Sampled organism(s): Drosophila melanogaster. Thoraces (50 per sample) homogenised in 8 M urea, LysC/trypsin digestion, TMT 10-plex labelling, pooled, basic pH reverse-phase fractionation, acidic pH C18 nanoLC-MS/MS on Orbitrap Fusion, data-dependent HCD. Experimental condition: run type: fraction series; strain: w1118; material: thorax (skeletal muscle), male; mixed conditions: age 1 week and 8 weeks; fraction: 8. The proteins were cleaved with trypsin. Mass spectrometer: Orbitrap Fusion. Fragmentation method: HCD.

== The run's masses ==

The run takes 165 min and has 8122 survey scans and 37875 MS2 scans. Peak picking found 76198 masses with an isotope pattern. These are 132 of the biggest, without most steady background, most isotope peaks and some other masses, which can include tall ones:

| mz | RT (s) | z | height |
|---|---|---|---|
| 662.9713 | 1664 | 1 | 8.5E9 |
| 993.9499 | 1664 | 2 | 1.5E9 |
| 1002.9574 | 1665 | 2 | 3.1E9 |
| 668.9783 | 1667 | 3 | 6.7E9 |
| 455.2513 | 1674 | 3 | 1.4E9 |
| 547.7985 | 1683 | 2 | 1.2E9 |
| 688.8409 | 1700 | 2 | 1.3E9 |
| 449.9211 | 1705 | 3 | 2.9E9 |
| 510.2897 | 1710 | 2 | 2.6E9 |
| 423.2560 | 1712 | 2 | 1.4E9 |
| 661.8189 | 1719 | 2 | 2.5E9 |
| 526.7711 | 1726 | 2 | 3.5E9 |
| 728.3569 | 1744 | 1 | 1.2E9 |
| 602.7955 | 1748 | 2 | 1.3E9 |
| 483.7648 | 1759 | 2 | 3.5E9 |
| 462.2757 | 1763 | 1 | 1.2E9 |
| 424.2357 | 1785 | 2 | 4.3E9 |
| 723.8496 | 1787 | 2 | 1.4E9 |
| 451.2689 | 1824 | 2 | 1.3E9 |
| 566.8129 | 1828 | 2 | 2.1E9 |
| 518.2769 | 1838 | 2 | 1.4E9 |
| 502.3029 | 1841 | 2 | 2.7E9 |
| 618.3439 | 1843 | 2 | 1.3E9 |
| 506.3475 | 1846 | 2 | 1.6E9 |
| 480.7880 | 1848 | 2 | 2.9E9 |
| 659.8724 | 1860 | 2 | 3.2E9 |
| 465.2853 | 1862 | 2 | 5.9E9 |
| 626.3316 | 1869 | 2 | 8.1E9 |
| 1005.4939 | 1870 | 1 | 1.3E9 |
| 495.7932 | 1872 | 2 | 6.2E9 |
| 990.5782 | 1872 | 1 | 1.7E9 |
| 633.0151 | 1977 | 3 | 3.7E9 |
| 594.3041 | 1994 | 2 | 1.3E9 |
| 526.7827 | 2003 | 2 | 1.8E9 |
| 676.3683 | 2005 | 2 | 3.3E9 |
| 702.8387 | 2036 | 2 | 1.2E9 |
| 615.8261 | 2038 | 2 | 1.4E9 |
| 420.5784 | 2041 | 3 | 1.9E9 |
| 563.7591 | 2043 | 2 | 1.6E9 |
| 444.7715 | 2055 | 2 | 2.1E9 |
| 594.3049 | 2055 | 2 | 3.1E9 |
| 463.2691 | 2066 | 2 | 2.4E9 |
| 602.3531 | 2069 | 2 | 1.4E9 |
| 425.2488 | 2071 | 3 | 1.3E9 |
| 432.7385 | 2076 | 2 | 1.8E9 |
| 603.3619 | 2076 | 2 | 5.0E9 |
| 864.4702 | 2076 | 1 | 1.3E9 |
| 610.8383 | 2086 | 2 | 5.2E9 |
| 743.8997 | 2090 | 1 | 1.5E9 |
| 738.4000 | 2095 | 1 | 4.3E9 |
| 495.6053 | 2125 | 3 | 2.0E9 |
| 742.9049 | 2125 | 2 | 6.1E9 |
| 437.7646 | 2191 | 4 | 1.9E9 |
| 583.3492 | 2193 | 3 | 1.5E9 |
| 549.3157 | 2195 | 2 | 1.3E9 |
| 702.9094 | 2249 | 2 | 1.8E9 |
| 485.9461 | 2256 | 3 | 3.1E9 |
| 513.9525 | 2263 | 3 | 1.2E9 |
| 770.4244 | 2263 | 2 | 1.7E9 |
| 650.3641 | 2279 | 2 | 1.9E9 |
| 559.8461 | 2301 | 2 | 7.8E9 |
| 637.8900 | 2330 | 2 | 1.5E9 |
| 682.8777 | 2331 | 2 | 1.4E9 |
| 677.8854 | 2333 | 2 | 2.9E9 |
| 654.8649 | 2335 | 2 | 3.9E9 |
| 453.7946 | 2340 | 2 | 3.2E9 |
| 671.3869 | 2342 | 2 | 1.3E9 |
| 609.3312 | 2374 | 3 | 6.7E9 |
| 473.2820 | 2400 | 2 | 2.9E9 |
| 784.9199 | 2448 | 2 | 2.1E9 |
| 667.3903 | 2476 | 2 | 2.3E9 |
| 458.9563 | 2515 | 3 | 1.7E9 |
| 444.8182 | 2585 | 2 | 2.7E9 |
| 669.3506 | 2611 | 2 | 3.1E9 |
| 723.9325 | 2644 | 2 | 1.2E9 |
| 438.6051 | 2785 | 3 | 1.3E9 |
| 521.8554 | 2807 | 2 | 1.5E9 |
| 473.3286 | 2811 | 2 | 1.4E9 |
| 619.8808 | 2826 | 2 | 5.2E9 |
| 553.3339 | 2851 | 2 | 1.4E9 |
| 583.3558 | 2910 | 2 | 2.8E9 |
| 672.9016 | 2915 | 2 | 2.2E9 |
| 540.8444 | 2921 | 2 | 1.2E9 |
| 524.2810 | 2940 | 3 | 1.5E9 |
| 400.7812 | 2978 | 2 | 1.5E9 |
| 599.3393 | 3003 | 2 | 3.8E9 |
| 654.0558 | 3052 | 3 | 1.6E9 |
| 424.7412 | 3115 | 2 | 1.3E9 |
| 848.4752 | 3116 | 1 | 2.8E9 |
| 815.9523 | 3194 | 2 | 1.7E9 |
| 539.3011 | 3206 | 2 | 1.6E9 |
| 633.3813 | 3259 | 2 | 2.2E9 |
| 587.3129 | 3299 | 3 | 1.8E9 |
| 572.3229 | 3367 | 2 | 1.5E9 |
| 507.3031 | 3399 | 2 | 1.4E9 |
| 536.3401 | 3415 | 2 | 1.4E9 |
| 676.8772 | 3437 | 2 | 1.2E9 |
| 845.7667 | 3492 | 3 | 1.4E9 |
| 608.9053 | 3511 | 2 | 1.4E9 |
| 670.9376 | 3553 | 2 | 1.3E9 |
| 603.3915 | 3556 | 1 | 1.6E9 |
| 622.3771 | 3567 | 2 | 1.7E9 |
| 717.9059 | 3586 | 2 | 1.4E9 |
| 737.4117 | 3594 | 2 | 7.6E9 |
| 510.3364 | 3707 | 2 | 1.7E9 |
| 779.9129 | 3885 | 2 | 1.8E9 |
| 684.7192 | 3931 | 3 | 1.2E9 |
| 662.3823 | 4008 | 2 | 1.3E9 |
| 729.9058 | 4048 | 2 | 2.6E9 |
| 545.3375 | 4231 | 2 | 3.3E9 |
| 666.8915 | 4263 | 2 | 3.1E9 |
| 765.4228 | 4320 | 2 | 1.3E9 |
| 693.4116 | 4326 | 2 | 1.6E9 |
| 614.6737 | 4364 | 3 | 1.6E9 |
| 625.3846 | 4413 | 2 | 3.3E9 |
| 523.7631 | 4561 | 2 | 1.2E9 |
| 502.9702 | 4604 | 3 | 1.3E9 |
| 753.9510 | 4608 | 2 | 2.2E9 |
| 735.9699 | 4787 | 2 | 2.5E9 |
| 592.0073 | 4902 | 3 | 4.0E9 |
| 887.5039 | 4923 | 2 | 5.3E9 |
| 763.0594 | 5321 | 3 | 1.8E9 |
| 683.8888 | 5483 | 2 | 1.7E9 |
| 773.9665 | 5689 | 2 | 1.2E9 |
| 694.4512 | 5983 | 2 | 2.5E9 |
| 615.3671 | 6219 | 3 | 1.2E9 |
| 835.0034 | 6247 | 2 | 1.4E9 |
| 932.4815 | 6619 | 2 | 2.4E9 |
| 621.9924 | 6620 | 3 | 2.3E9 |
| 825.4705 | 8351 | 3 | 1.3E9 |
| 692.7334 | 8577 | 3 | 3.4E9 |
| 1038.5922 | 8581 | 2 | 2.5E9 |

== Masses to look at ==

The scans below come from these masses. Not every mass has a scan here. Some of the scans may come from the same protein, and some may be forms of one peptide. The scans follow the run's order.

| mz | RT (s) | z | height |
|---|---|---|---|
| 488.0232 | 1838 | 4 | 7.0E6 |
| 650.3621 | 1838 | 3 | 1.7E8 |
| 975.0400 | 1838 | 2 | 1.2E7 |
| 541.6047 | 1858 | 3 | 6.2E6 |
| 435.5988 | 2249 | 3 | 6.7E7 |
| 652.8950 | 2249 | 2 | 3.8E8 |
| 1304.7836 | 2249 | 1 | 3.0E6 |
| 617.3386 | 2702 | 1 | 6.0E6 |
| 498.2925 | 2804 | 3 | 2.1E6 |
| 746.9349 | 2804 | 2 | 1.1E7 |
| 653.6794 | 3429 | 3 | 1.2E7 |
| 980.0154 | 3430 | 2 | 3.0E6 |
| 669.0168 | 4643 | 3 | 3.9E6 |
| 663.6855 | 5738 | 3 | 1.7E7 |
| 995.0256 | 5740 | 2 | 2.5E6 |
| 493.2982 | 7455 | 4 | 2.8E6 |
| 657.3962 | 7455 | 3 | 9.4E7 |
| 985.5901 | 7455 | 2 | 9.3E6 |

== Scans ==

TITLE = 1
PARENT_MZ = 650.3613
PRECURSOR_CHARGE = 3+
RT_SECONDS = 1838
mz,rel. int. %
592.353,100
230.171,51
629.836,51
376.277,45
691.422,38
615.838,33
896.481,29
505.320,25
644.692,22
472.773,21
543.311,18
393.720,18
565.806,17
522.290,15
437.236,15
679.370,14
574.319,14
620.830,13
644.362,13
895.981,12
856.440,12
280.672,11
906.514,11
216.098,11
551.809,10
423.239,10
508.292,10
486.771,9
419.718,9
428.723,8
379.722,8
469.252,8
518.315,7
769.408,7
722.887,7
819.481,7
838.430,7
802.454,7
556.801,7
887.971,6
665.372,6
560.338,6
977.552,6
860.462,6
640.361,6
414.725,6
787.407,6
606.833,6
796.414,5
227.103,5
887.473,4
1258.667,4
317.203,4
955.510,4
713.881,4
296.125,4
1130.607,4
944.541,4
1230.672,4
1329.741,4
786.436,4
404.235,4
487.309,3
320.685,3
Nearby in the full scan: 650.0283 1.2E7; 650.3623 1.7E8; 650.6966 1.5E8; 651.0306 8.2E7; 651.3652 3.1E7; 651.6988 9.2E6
Annotated peaks:
y1: 376.277
y2: 505.320
y3: 592.353
y4: 691.422
y5: 819.481
y6: 906.514
y7: 977.552
b1: 317.203
b2: 404.235
b3: 560.338
b3(2+): 280.672
b5: 786.436
b5(2+): 393.720
b6(2+): 437.236
b7(2+): 486.771
b8(2+): 522.290
b9: 1130.607
b9(2+): 565.806
b10: 1258.667
b10(2+): 629.836
b11(2+): 679.370
b12(2+): 722.887
b13(2+): 787.407
y2-H2O: 487.309
y5-NH3: 802.454
b3-NH3: 543.311
b4-NH3: 640.361
b4-NH3(2+): 320.685
b5-NH3: 769.408
b6-NH3: 856.440
b6-NH3(2+): 428.723
b7-NH3: 955.510
b9-H2O(2+): 556.801
b10-H2O(2+): 620.830
b12-H2O(2+): 713.881
a10: 1230.672
prec-H2O(3+): 644.362
prec-NH3(3+): 644.692
internal SQ: 216.098
internal PE: 227.103
tag ion: 230.171
Candidates: {"[+229.1629]-SSRPESVASQVSEK[+229.1629]": "99%"}
Protein: Microtubule-associated protein futsch (futsch, Q9W596)

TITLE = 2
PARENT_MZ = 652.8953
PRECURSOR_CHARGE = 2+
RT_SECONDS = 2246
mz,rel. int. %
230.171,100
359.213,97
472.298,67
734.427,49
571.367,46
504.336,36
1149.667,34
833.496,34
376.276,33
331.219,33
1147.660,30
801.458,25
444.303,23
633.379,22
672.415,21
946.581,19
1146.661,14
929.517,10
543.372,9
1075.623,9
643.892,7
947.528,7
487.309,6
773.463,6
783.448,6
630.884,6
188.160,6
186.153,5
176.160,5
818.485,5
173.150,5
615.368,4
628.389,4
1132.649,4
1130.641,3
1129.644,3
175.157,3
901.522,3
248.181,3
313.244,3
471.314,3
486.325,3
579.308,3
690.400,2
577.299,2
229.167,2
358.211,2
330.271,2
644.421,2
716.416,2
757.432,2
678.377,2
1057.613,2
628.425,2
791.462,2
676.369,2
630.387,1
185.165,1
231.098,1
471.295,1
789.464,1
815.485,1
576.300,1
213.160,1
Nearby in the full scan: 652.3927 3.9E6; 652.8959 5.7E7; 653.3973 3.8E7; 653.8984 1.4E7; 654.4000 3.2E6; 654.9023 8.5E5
Annotated peaks:
y1: 376.276
y2: 504.336
y3: 633.379
y4: 734.427
y5: 833.496
y6: 946.581
b1: 359.213
b2: 472.298
b3: 571.367
b4: 672.415
b5: 801.458
b6: 929.517
y2-H2O: 486.325
y2-NH3: 487.309
y3-H2O: 615.368
y4-H2O: 716.416
y5-H2O: 815.485
b5-H2O: 783.448
a1: 331.219
a2: 444.303
a3: 543.372
a4: 644.421
a5: 773.463
a6: 901.522
prec-H2O(2+): 643.892
internal IV-CO: 185.165
internal IV: 213.160
internal TE: 231.098
tag ion: 230.171
Candidates: {"[+229.1629]-EIVTEQK[+229.1629]": "99%"}
Protein: Microtubule-associated protein futsch (futsch, Q9W596)

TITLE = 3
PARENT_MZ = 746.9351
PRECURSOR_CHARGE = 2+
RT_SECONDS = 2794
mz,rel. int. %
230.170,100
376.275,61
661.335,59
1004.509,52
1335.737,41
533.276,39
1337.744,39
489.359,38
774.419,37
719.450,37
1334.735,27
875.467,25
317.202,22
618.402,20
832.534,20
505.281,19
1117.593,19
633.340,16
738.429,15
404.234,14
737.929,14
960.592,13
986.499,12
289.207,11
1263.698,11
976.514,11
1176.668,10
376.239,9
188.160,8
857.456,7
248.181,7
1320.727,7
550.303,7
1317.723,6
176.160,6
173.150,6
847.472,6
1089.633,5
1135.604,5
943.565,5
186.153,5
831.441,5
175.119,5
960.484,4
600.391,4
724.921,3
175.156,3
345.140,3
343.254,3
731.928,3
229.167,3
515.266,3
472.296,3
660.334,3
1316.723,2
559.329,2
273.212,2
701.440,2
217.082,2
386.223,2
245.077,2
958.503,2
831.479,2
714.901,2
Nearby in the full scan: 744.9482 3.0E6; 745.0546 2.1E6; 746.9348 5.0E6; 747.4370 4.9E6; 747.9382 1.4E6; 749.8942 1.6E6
Annotated peaks:
y1: 376.275
y2: 489.359
y3: 618.402
y4: 719.450
y5: 832.534
y6: 960.592
y7: 1089.633
y8: 1176.668
b1: 317.202
b2: 404.234
b3: 533.276
b4: 661.335
b5: 774.419
b6: 875.467
b7: 1004.509
b8: 1117.593
y3-H2O: 600.391
y4-H2O: 701.440
y6-NH3: 943.565
b2-H2O: 386.223
b3-H2O: 515.266
b6-H2O: 857.456
b7-H2O: 986.499
a1: 289.207
a2: 376.239
a3: 505.281
a4: 633.340
a6: 847.472
a7: 976.514
prec-H2O(2+): 737.929
internal SE: 217.082
internal SEQ: 345.140
tag ion: 230.170
prec-H2O(2+) isotope: 738.429
Candidates: {"[+229.1629]-SSEQLTEIK[+229.1629]": "99%"}
Protein: Microtubule-associated protein futsch (futsch, Q9W596)

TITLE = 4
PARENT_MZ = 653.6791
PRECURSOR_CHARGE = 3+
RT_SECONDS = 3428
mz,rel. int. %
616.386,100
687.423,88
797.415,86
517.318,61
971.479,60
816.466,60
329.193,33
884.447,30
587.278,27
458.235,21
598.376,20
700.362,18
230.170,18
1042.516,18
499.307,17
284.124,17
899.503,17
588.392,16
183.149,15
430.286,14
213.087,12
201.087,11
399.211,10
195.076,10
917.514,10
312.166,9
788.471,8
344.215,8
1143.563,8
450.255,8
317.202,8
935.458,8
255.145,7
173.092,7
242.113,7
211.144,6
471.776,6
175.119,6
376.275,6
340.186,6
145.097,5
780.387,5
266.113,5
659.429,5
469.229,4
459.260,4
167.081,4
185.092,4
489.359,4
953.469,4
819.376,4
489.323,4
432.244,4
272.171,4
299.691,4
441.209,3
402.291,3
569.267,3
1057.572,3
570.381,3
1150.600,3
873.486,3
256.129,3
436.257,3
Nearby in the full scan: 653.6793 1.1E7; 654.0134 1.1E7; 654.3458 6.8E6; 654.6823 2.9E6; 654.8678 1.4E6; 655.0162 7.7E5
Annotated peaks:
y1: 175.119
y2: 272.171
y3: 329.193
y4: 458.235
y5: 587.278
y6: 700.362
y7: 797.415
y7(2+): 399.211
y8: 884.447
y9: 971.479
y10: 1042.516
y11: 1143.563
b1: 317.202
b2: 430.286
b3: 517.318
b4: 616.386
b5: 687.423
b6: 816.466
b7: 917.514
y2-NH3: 255.145
y3-NH3: 312.166
y4-NH3: 441.209
y5-H2O: 569.267
y7-NH3: 780.387
y9-H2O: 953.469
b3-H2O: 499.307
b4-H2O: 598.376
b7-H2O: 899.503
b9-H2O: 1057.572
a2: 402.291
a3: 489.323
a4: 588.392
a5: 659.429
a6: 788.471
internal TA-CO: 145.097
internal SP-H2O: 167.081
internal TA: 173.092
internal PI-CO: 183.149
internal SP: 185.092
internal AE: 201.087
internal PI: 211.144
internal EGP-H2O: 266.113
internal EGP: 284.124
internal PIE: 340.186
internal PIEE: 469.229
tag ion: 230.170
Candidates: {"[+229.1629]-SLSVAETASSPIEEGPR": "99%"}
Protein: Microtubule-associated protein futsch (futsch, Q9W596)

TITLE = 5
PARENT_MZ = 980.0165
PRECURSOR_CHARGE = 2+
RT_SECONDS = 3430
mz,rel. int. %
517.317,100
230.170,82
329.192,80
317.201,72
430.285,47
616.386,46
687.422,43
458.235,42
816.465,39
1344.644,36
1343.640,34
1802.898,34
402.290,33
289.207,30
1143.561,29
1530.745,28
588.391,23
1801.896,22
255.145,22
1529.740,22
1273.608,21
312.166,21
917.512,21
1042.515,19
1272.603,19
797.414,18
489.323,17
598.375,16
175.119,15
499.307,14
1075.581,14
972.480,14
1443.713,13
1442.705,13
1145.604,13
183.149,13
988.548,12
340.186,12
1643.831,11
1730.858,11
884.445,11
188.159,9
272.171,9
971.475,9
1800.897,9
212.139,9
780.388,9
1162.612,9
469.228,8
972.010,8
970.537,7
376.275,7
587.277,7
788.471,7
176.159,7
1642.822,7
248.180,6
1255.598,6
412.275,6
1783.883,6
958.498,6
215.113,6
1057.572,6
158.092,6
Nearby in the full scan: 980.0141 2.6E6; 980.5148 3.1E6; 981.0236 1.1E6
Same neutral mass as scan 4, in a different charge state and at about the same time. The peaks in common include that scan's y3, y4, y5, y7, y8, y9, y10 and y11.
Annotated peaks:
y1: 175.119
y2: 272.171
y3: 329.192
y4: 458.235
y5: 587.277
y7: 797.414
y8: 884.445
y9: 971.475
y10: 1042.515
y11: 1143.561
y12: 1272.603
y13: 1343.640
y14: 1442.705
y15: 1529.740
y16: 1642.822
b1: 317.201
b2: 430.285
b3: 517.317
b4: 616.386
b5: 687.422
b6: 816.465
b7: 917.512
b8: 988.548
b9: 1075.581
b10: 1162.612
y1-NH3: 158.092
y2-NH3: 255.145
y3-NH3: 312.166
y7-NH3: 780.388
b2-H2O: 412.275
b3-H2O: 499.307
b4-H2O: 598.375
b8-H2O: 970.537
b9-H2O: 1057.572
a1: 289.207
a2: 402.290
a3: 489.323
a4: 588.391
a6: 788.471
internal PIE: 340.186
internal PIEE: 469.228
tag ion: 230.170
y12 isotope: 1273.608
y13 isotope: 1344.644
y14 isotope: 1443.713
y15 isotope: 1530.745
y16 isotope: 1643.831
Candidates: {"[+229.1629]-SLSVAETASSPIEEGPR": "99%"}
Protein: Microtubule-associated protein futsch (futsch, Q9W596)

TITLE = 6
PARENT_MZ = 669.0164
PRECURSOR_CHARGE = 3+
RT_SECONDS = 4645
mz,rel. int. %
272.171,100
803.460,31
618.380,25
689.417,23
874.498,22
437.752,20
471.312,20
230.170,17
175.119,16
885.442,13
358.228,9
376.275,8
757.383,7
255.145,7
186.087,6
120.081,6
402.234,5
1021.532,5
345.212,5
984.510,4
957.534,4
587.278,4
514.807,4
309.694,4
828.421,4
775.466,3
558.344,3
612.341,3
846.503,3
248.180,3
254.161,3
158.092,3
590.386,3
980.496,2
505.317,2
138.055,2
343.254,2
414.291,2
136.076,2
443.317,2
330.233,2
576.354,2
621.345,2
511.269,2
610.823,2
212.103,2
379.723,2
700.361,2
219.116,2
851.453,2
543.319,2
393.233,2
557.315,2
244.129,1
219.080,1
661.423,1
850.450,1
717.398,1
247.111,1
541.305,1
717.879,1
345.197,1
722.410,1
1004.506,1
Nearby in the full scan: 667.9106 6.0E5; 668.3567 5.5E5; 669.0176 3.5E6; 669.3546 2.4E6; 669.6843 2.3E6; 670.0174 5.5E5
Annotated peaks:
y1: 175.119
y2: 272.171
y5: 587.278
y6: 700.361
y7: 757.383
y8: 828.421
y9: 885.442
y10: 984.510
b1: 358.228
b2: 471.312
b3: 618.380
b4: 689.417
b5: 803.460
b6: 874.498
b7: 1021.532
y1-NH3: 158.092
y2-H2O: 254.161
y2-NH3: 255.145
b7-CH4SO: 957.534
b7-NH3: 1004.506
a1: 330.233
a2: 443.317
a3: 590.386
a4: 661.423
a5: 775.466
a6: 846.503
internal AN: 186.087
internal AM[+15.9949]: 219.080
internal M[+15.9949]V-CO: 219.116
internal M[+15.9949]V: 247.111
immonium F: 120.081
tag ion: 230.170
Candidates: {"[+229.1629]-QLFANAM[+15.9949]VGAGLAEDPR": "99%"}
Protein: Heat shock protein 75 kDa, mitochondrial (Trap1, A1Z6L9)

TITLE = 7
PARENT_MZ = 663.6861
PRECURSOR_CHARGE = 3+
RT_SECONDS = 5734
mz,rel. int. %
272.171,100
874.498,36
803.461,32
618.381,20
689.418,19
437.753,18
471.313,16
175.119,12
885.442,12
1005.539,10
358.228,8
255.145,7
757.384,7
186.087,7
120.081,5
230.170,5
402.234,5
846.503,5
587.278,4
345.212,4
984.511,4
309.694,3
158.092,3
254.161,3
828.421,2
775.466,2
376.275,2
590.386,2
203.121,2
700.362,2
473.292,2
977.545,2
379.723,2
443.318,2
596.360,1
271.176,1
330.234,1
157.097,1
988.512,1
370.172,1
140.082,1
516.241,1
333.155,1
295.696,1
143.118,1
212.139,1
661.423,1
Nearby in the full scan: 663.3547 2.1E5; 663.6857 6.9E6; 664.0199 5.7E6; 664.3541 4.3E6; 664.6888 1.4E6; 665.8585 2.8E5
Compared with scan 6, the neutral mass is about 15.99 Da lighter. Recurring here: scan 6's y1, y2, y5, y6, y7, y8, y9 and y10. Shifted by that mass: scan 6's b7 to 1005.539.
Annotated peaks:
y1: 175.119
y2: 272.171
y4: 516.241
y5: 587.278
y6: 700.362
y7: 757.384
y8: 828.421
y9: 885.442
y10: 984.511
b1: 358.228
b2: 471.313
b3: 618.381
b4: 689.418
b5: 803.461
b6: 874.498
b7: 1005.539
y1-NH3: 158.092
y2-H2O: 254.161
y2-NH3: 255.145
y3-NH3: 370.172
b7-NH3: 988.512
a1: 330.234
a2: 443.318
a3: 590.386
a4: 661.423
a5: 775.466
a6: 846.503
a7: 977.545
internal VG: 157.097
internal AN: 186.087
internal FAN: 333.155
immonium F: 120.081
tag ion: 230.170
Candidates: {"[+229.1629]-QLFANAMVGAGLAEDPR": "99%"}
Protein: Heat shock protein 75 kDa, mitochondrial (Trap1, A1Z6L9)

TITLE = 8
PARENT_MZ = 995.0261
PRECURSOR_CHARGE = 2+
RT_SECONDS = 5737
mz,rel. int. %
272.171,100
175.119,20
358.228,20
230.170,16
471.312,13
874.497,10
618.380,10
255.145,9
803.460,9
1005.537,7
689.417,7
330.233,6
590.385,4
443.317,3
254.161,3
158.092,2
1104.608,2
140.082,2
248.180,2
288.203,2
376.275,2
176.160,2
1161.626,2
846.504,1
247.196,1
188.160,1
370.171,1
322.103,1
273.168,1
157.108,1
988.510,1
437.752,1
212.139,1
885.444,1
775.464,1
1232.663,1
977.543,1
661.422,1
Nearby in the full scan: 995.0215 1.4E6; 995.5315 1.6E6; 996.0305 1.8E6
Same neutral mass as scan 7, in a different charge state and at about the same time. The peaks in common include scan 7's b3, b4, b5, b6, b7, y1, y2 and y9.
Annotated peaks:
y1: 175.119
y2: 272.171
y9: 885.444
b1: 358.228
b2: 471.312
b3: 618.380
b4: 689.417
b5: 803.460
b6: 874.497
b7: 1005.537
b8: 1104.608
b9: 1161.626
b10: 1232.663
y1-H2O: 157.108
y1-NH3: 158.092
y2-H2O: 254.161
y2-NH3: 255.145
y3-NH3: 370.171
b7-NH3: 988.510
a1: 330.233
a2: 443.317
a3: 590.385
a4: 661.422
a5: 775.464
a6: 846.504
a7: 977.543
tag ion: 230.170
Candidates: {"[+229.1629]-QLFANAMVGAGLAEDPR": "99%"}
Protein: Heat shock protein 75 kDa, mitochondrial (Trap1, A1Z6L9)

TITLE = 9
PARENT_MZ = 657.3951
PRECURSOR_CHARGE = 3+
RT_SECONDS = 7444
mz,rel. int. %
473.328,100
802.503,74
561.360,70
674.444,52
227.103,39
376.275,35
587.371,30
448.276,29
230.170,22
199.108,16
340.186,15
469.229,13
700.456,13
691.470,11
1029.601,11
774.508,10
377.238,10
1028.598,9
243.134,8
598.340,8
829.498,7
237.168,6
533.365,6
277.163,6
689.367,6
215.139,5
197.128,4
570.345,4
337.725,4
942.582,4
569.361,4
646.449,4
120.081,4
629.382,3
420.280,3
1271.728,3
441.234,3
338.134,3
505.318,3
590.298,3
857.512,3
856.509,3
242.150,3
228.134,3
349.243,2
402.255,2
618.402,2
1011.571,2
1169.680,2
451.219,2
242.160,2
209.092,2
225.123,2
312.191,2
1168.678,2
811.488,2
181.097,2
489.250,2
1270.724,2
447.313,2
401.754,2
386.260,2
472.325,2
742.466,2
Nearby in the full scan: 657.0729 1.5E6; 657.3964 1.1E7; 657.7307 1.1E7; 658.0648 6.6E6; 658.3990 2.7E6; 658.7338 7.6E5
Annotated peaks:
y1: 376.275
y2: 473.328
y2(2+): 237.168
y3: 587.371
y4: 700.456
y5: 829.498
y6: 942.582
y8: 1168.678
b1: 377.238
b2: 448.276
b3: 561.360
b4: 674.444
b5: 802.503
b7: 1028.598
b9: 1270.724
y3-H2O: 569.361
y3-NH3: 570.345
y5-H2O: 811.488
b7-NH3: 1011.571
a1: 349.243
a2: 420.280
a3: 533.365
a4: 646.449
a5: 774.508
internal PE-CO: 199.108
internal PE-H2O: 209.092
internal EL-CO: 215.139
internal EL-H2O: 225.123
internal PE: 227.103
internal IN: 228.134
internal LQ: 242.150
internal EL: 243.134
internal PEL: 340.186
internal PELE: 469.229
immonium F: 120.081
tag ion: 230.170
b7 isotope: 1029.601
y8 isotope: 1169.680
Candidates: {"[+229.1629]-FALLQPELEINPK[+229.1629]": "99%"}
Protein: Heat shock protein 75 kDa, mitochondrial (Trap1, A1Z6L9)

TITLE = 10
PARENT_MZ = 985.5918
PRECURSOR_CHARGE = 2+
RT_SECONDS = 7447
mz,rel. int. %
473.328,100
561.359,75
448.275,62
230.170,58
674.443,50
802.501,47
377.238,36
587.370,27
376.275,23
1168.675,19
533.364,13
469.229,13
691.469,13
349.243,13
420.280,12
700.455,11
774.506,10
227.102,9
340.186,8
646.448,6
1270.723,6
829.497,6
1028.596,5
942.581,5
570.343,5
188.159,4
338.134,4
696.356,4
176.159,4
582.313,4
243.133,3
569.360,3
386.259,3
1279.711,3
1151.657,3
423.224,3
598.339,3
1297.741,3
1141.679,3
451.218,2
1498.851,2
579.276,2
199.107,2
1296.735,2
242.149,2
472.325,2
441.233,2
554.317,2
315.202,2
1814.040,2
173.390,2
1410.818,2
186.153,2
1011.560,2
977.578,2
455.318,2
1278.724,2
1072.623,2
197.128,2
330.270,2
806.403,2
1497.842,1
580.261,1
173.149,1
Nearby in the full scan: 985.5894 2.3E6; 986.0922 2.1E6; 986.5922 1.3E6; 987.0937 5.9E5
The same neutral mass as scan 9, at another charge and at about the same time. The peaks in common include that scan's b9, y1, y2, y3, y4, y5, y6 and y8.
Annotated peaks:
y1: 376.275
y2: 473.328
y3: 587.370
y4: 700.455
y5: 829.497
y6: 942.581
y8: 1168.675
y9: 1296.735
b1: 377.238
b2: 448.275
b3: 561.359
b4: 674.443
b5: 802.501
b7: 1028.596
b8: 1141.679
b9: 1270.723
b11: 1497.842
y2-H2O: 455.318
y3-H2O: 569.360
y3-NH3: 570.343
y8-NH3: 1151.657
y9-H2O: 1278.724
y9-NH3: 1279.711
a1: 349.243
a2: 420.280
a3: 533.364
a4: 646.448
a5: 774.506
internal PE-CO: 199.107
internal PE: 227.102
internal LQ: 242.149
internal EL: 243.133
internal PEL: 340.186
internal PELE: 469.229
internal PELEI: 582.313
internal PELEIN: 696.356
tag ion: 230.170
y9 isotope: 1297.741
b11 isotope: 1498.851
Candidates: {"[+229.1629]-FALLQPELEINPK[+229.1629]": "99%"}
Protein: Heat shock protein 75 kDa, mitochondrial (Trap1, A1Z6L9)

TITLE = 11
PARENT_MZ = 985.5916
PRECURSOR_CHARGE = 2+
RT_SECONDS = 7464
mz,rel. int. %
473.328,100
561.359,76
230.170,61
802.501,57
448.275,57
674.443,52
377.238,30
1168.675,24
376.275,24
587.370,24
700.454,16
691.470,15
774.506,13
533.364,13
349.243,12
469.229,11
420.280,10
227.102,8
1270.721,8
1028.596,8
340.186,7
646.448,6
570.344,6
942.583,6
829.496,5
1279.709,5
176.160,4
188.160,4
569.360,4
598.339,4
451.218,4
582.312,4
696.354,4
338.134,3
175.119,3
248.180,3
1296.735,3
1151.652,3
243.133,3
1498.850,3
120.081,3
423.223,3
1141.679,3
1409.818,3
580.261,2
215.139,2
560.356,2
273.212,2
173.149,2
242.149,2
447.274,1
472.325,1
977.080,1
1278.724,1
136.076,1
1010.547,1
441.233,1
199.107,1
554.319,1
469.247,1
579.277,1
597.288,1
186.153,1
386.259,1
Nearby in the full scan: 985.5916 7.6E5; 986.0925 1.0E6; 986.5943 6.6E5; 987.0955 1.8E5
Same precursor as scan 10 and at about the same time. Shared peaks include that scan's y1, y2, y3, y4, y5, y6, y8 and y9.
Annotated peaks:
y1: 376.275
y2: 473.328
y3: 587.370
y4: 700.454
y5: 829.496
y6: 942.583
y8: 1168.675
y9: 1296.735
y10: 1409.818
b1: 377.238
b2: 448.275
b3: 561.359
b4: 674.443
b5: 802.501
b7: 1028.596
b8: 1141.679
b9: 1270.721
y3-H2O: 569.360
y3-NH3: 570.344
y8-NH3: 1151.652
y9-H2O: 1278.724
y9-NH3: 1279.709
a1: 349.243
a2: 420.280
a3: 533.364
a4: 646.448
a5: 774.506
prec-NH3(2+): 977.080
internal PE-CO: 199.107
internal EL-CO: 215.139
internal PE: 227.102
internal LQ: 242.149
internal EL: 243.133
internal PEL: 340.186
internal PELE: 469.229
internal PELEI: 582.312
internal PELEIN: 696.354
immonium F: 120.081
tag ion: 230.170
Candidates: {"[+229.1629]-FALLQPELEINPK[+229.1629]": "99%"}
Protein: Heat shock protein 75 kDa, mitochondrial (Trap1, A1Z6L9)

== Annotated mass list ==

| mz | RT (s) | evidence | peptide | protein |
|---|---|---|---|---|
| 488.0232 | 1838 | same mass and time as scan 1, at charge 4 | [+229.1629]-SSRPESVASQVSEK[+229.1629] | futsch |
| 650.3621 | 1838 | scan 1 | [+229.1629]-SSRPESVASQVSEK[+229.1629] | futsch |
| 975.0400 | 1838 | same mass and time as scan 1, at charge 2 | [+229.1629]-SSRPESVASQVSEK[+229.1629] | futsch |
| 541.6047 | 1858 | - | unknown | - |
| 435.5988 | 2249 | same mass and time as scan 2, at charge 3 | [+229.1629]-EIVTEQK[+229.1629] | futsch |
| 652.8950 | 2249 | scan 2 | [+229.1629]-EIVTEQK[+229.1629] | futsch |
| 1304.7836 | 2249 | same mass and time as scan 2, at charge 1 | [+229.1629]-EIVTEQK[+229.1629] | futsch |
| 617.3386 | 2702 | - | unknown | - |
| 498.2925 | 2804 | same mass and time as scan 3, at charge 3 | [+229.1629]-SSEQLTEIK[+229.1629] | futsch |
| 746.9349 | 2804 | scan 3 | [+229.1629]-SSEQLTEIK[+229.1629] | futsch |
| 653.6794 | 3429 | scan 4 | [+229.1629]-SLSVAETASSPIEEGPR | futsch |
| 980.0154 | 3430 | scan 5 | [+229.1629]-SLSVAETASSPIEEGPR | futsch |
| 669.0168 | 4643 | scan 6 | [+229.1629]-QLFANAM[+15.9949]VGAGLAEDPR | Trap1 |
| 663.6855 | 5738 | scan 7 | [+229.1629]-QLFANAMVGAGLAEDPR | Trap1 |
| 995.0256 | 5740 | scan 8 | [+229.1629]-QLFANAMVGAGLAEDPR | Trap1 |
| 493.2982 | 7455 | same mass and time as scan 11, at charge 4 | [+229.1629]-FALLQPELEINPK[+229.1629] | Trap1 |
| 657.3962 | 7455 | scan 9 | [+229.1629]-FALLQPELEINPK[+229.1629] | Trap1 |
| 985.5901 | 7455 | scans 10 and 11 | [+229.1629]-FALLQPELEINPK[+229.1629] | Trap1 |

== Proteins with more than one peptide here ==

- Scans 1, 2, 3, 4 and 5: 4 peptides of Microtubule-associated protein futsch (futsch, Q9W596). These scans cover residues 4143-4159, 4324-4332, 4479-4492 and 5029-5035 of its 5495 residues.
- Scans 6, 7, 8, 9, 10 and 11: 2 peptides of Heat shock protein 75 kDa, mitochondrial (Trap1, A1Z6L9). These scans cover residues 622-634 and 658-674 of its 691 residues.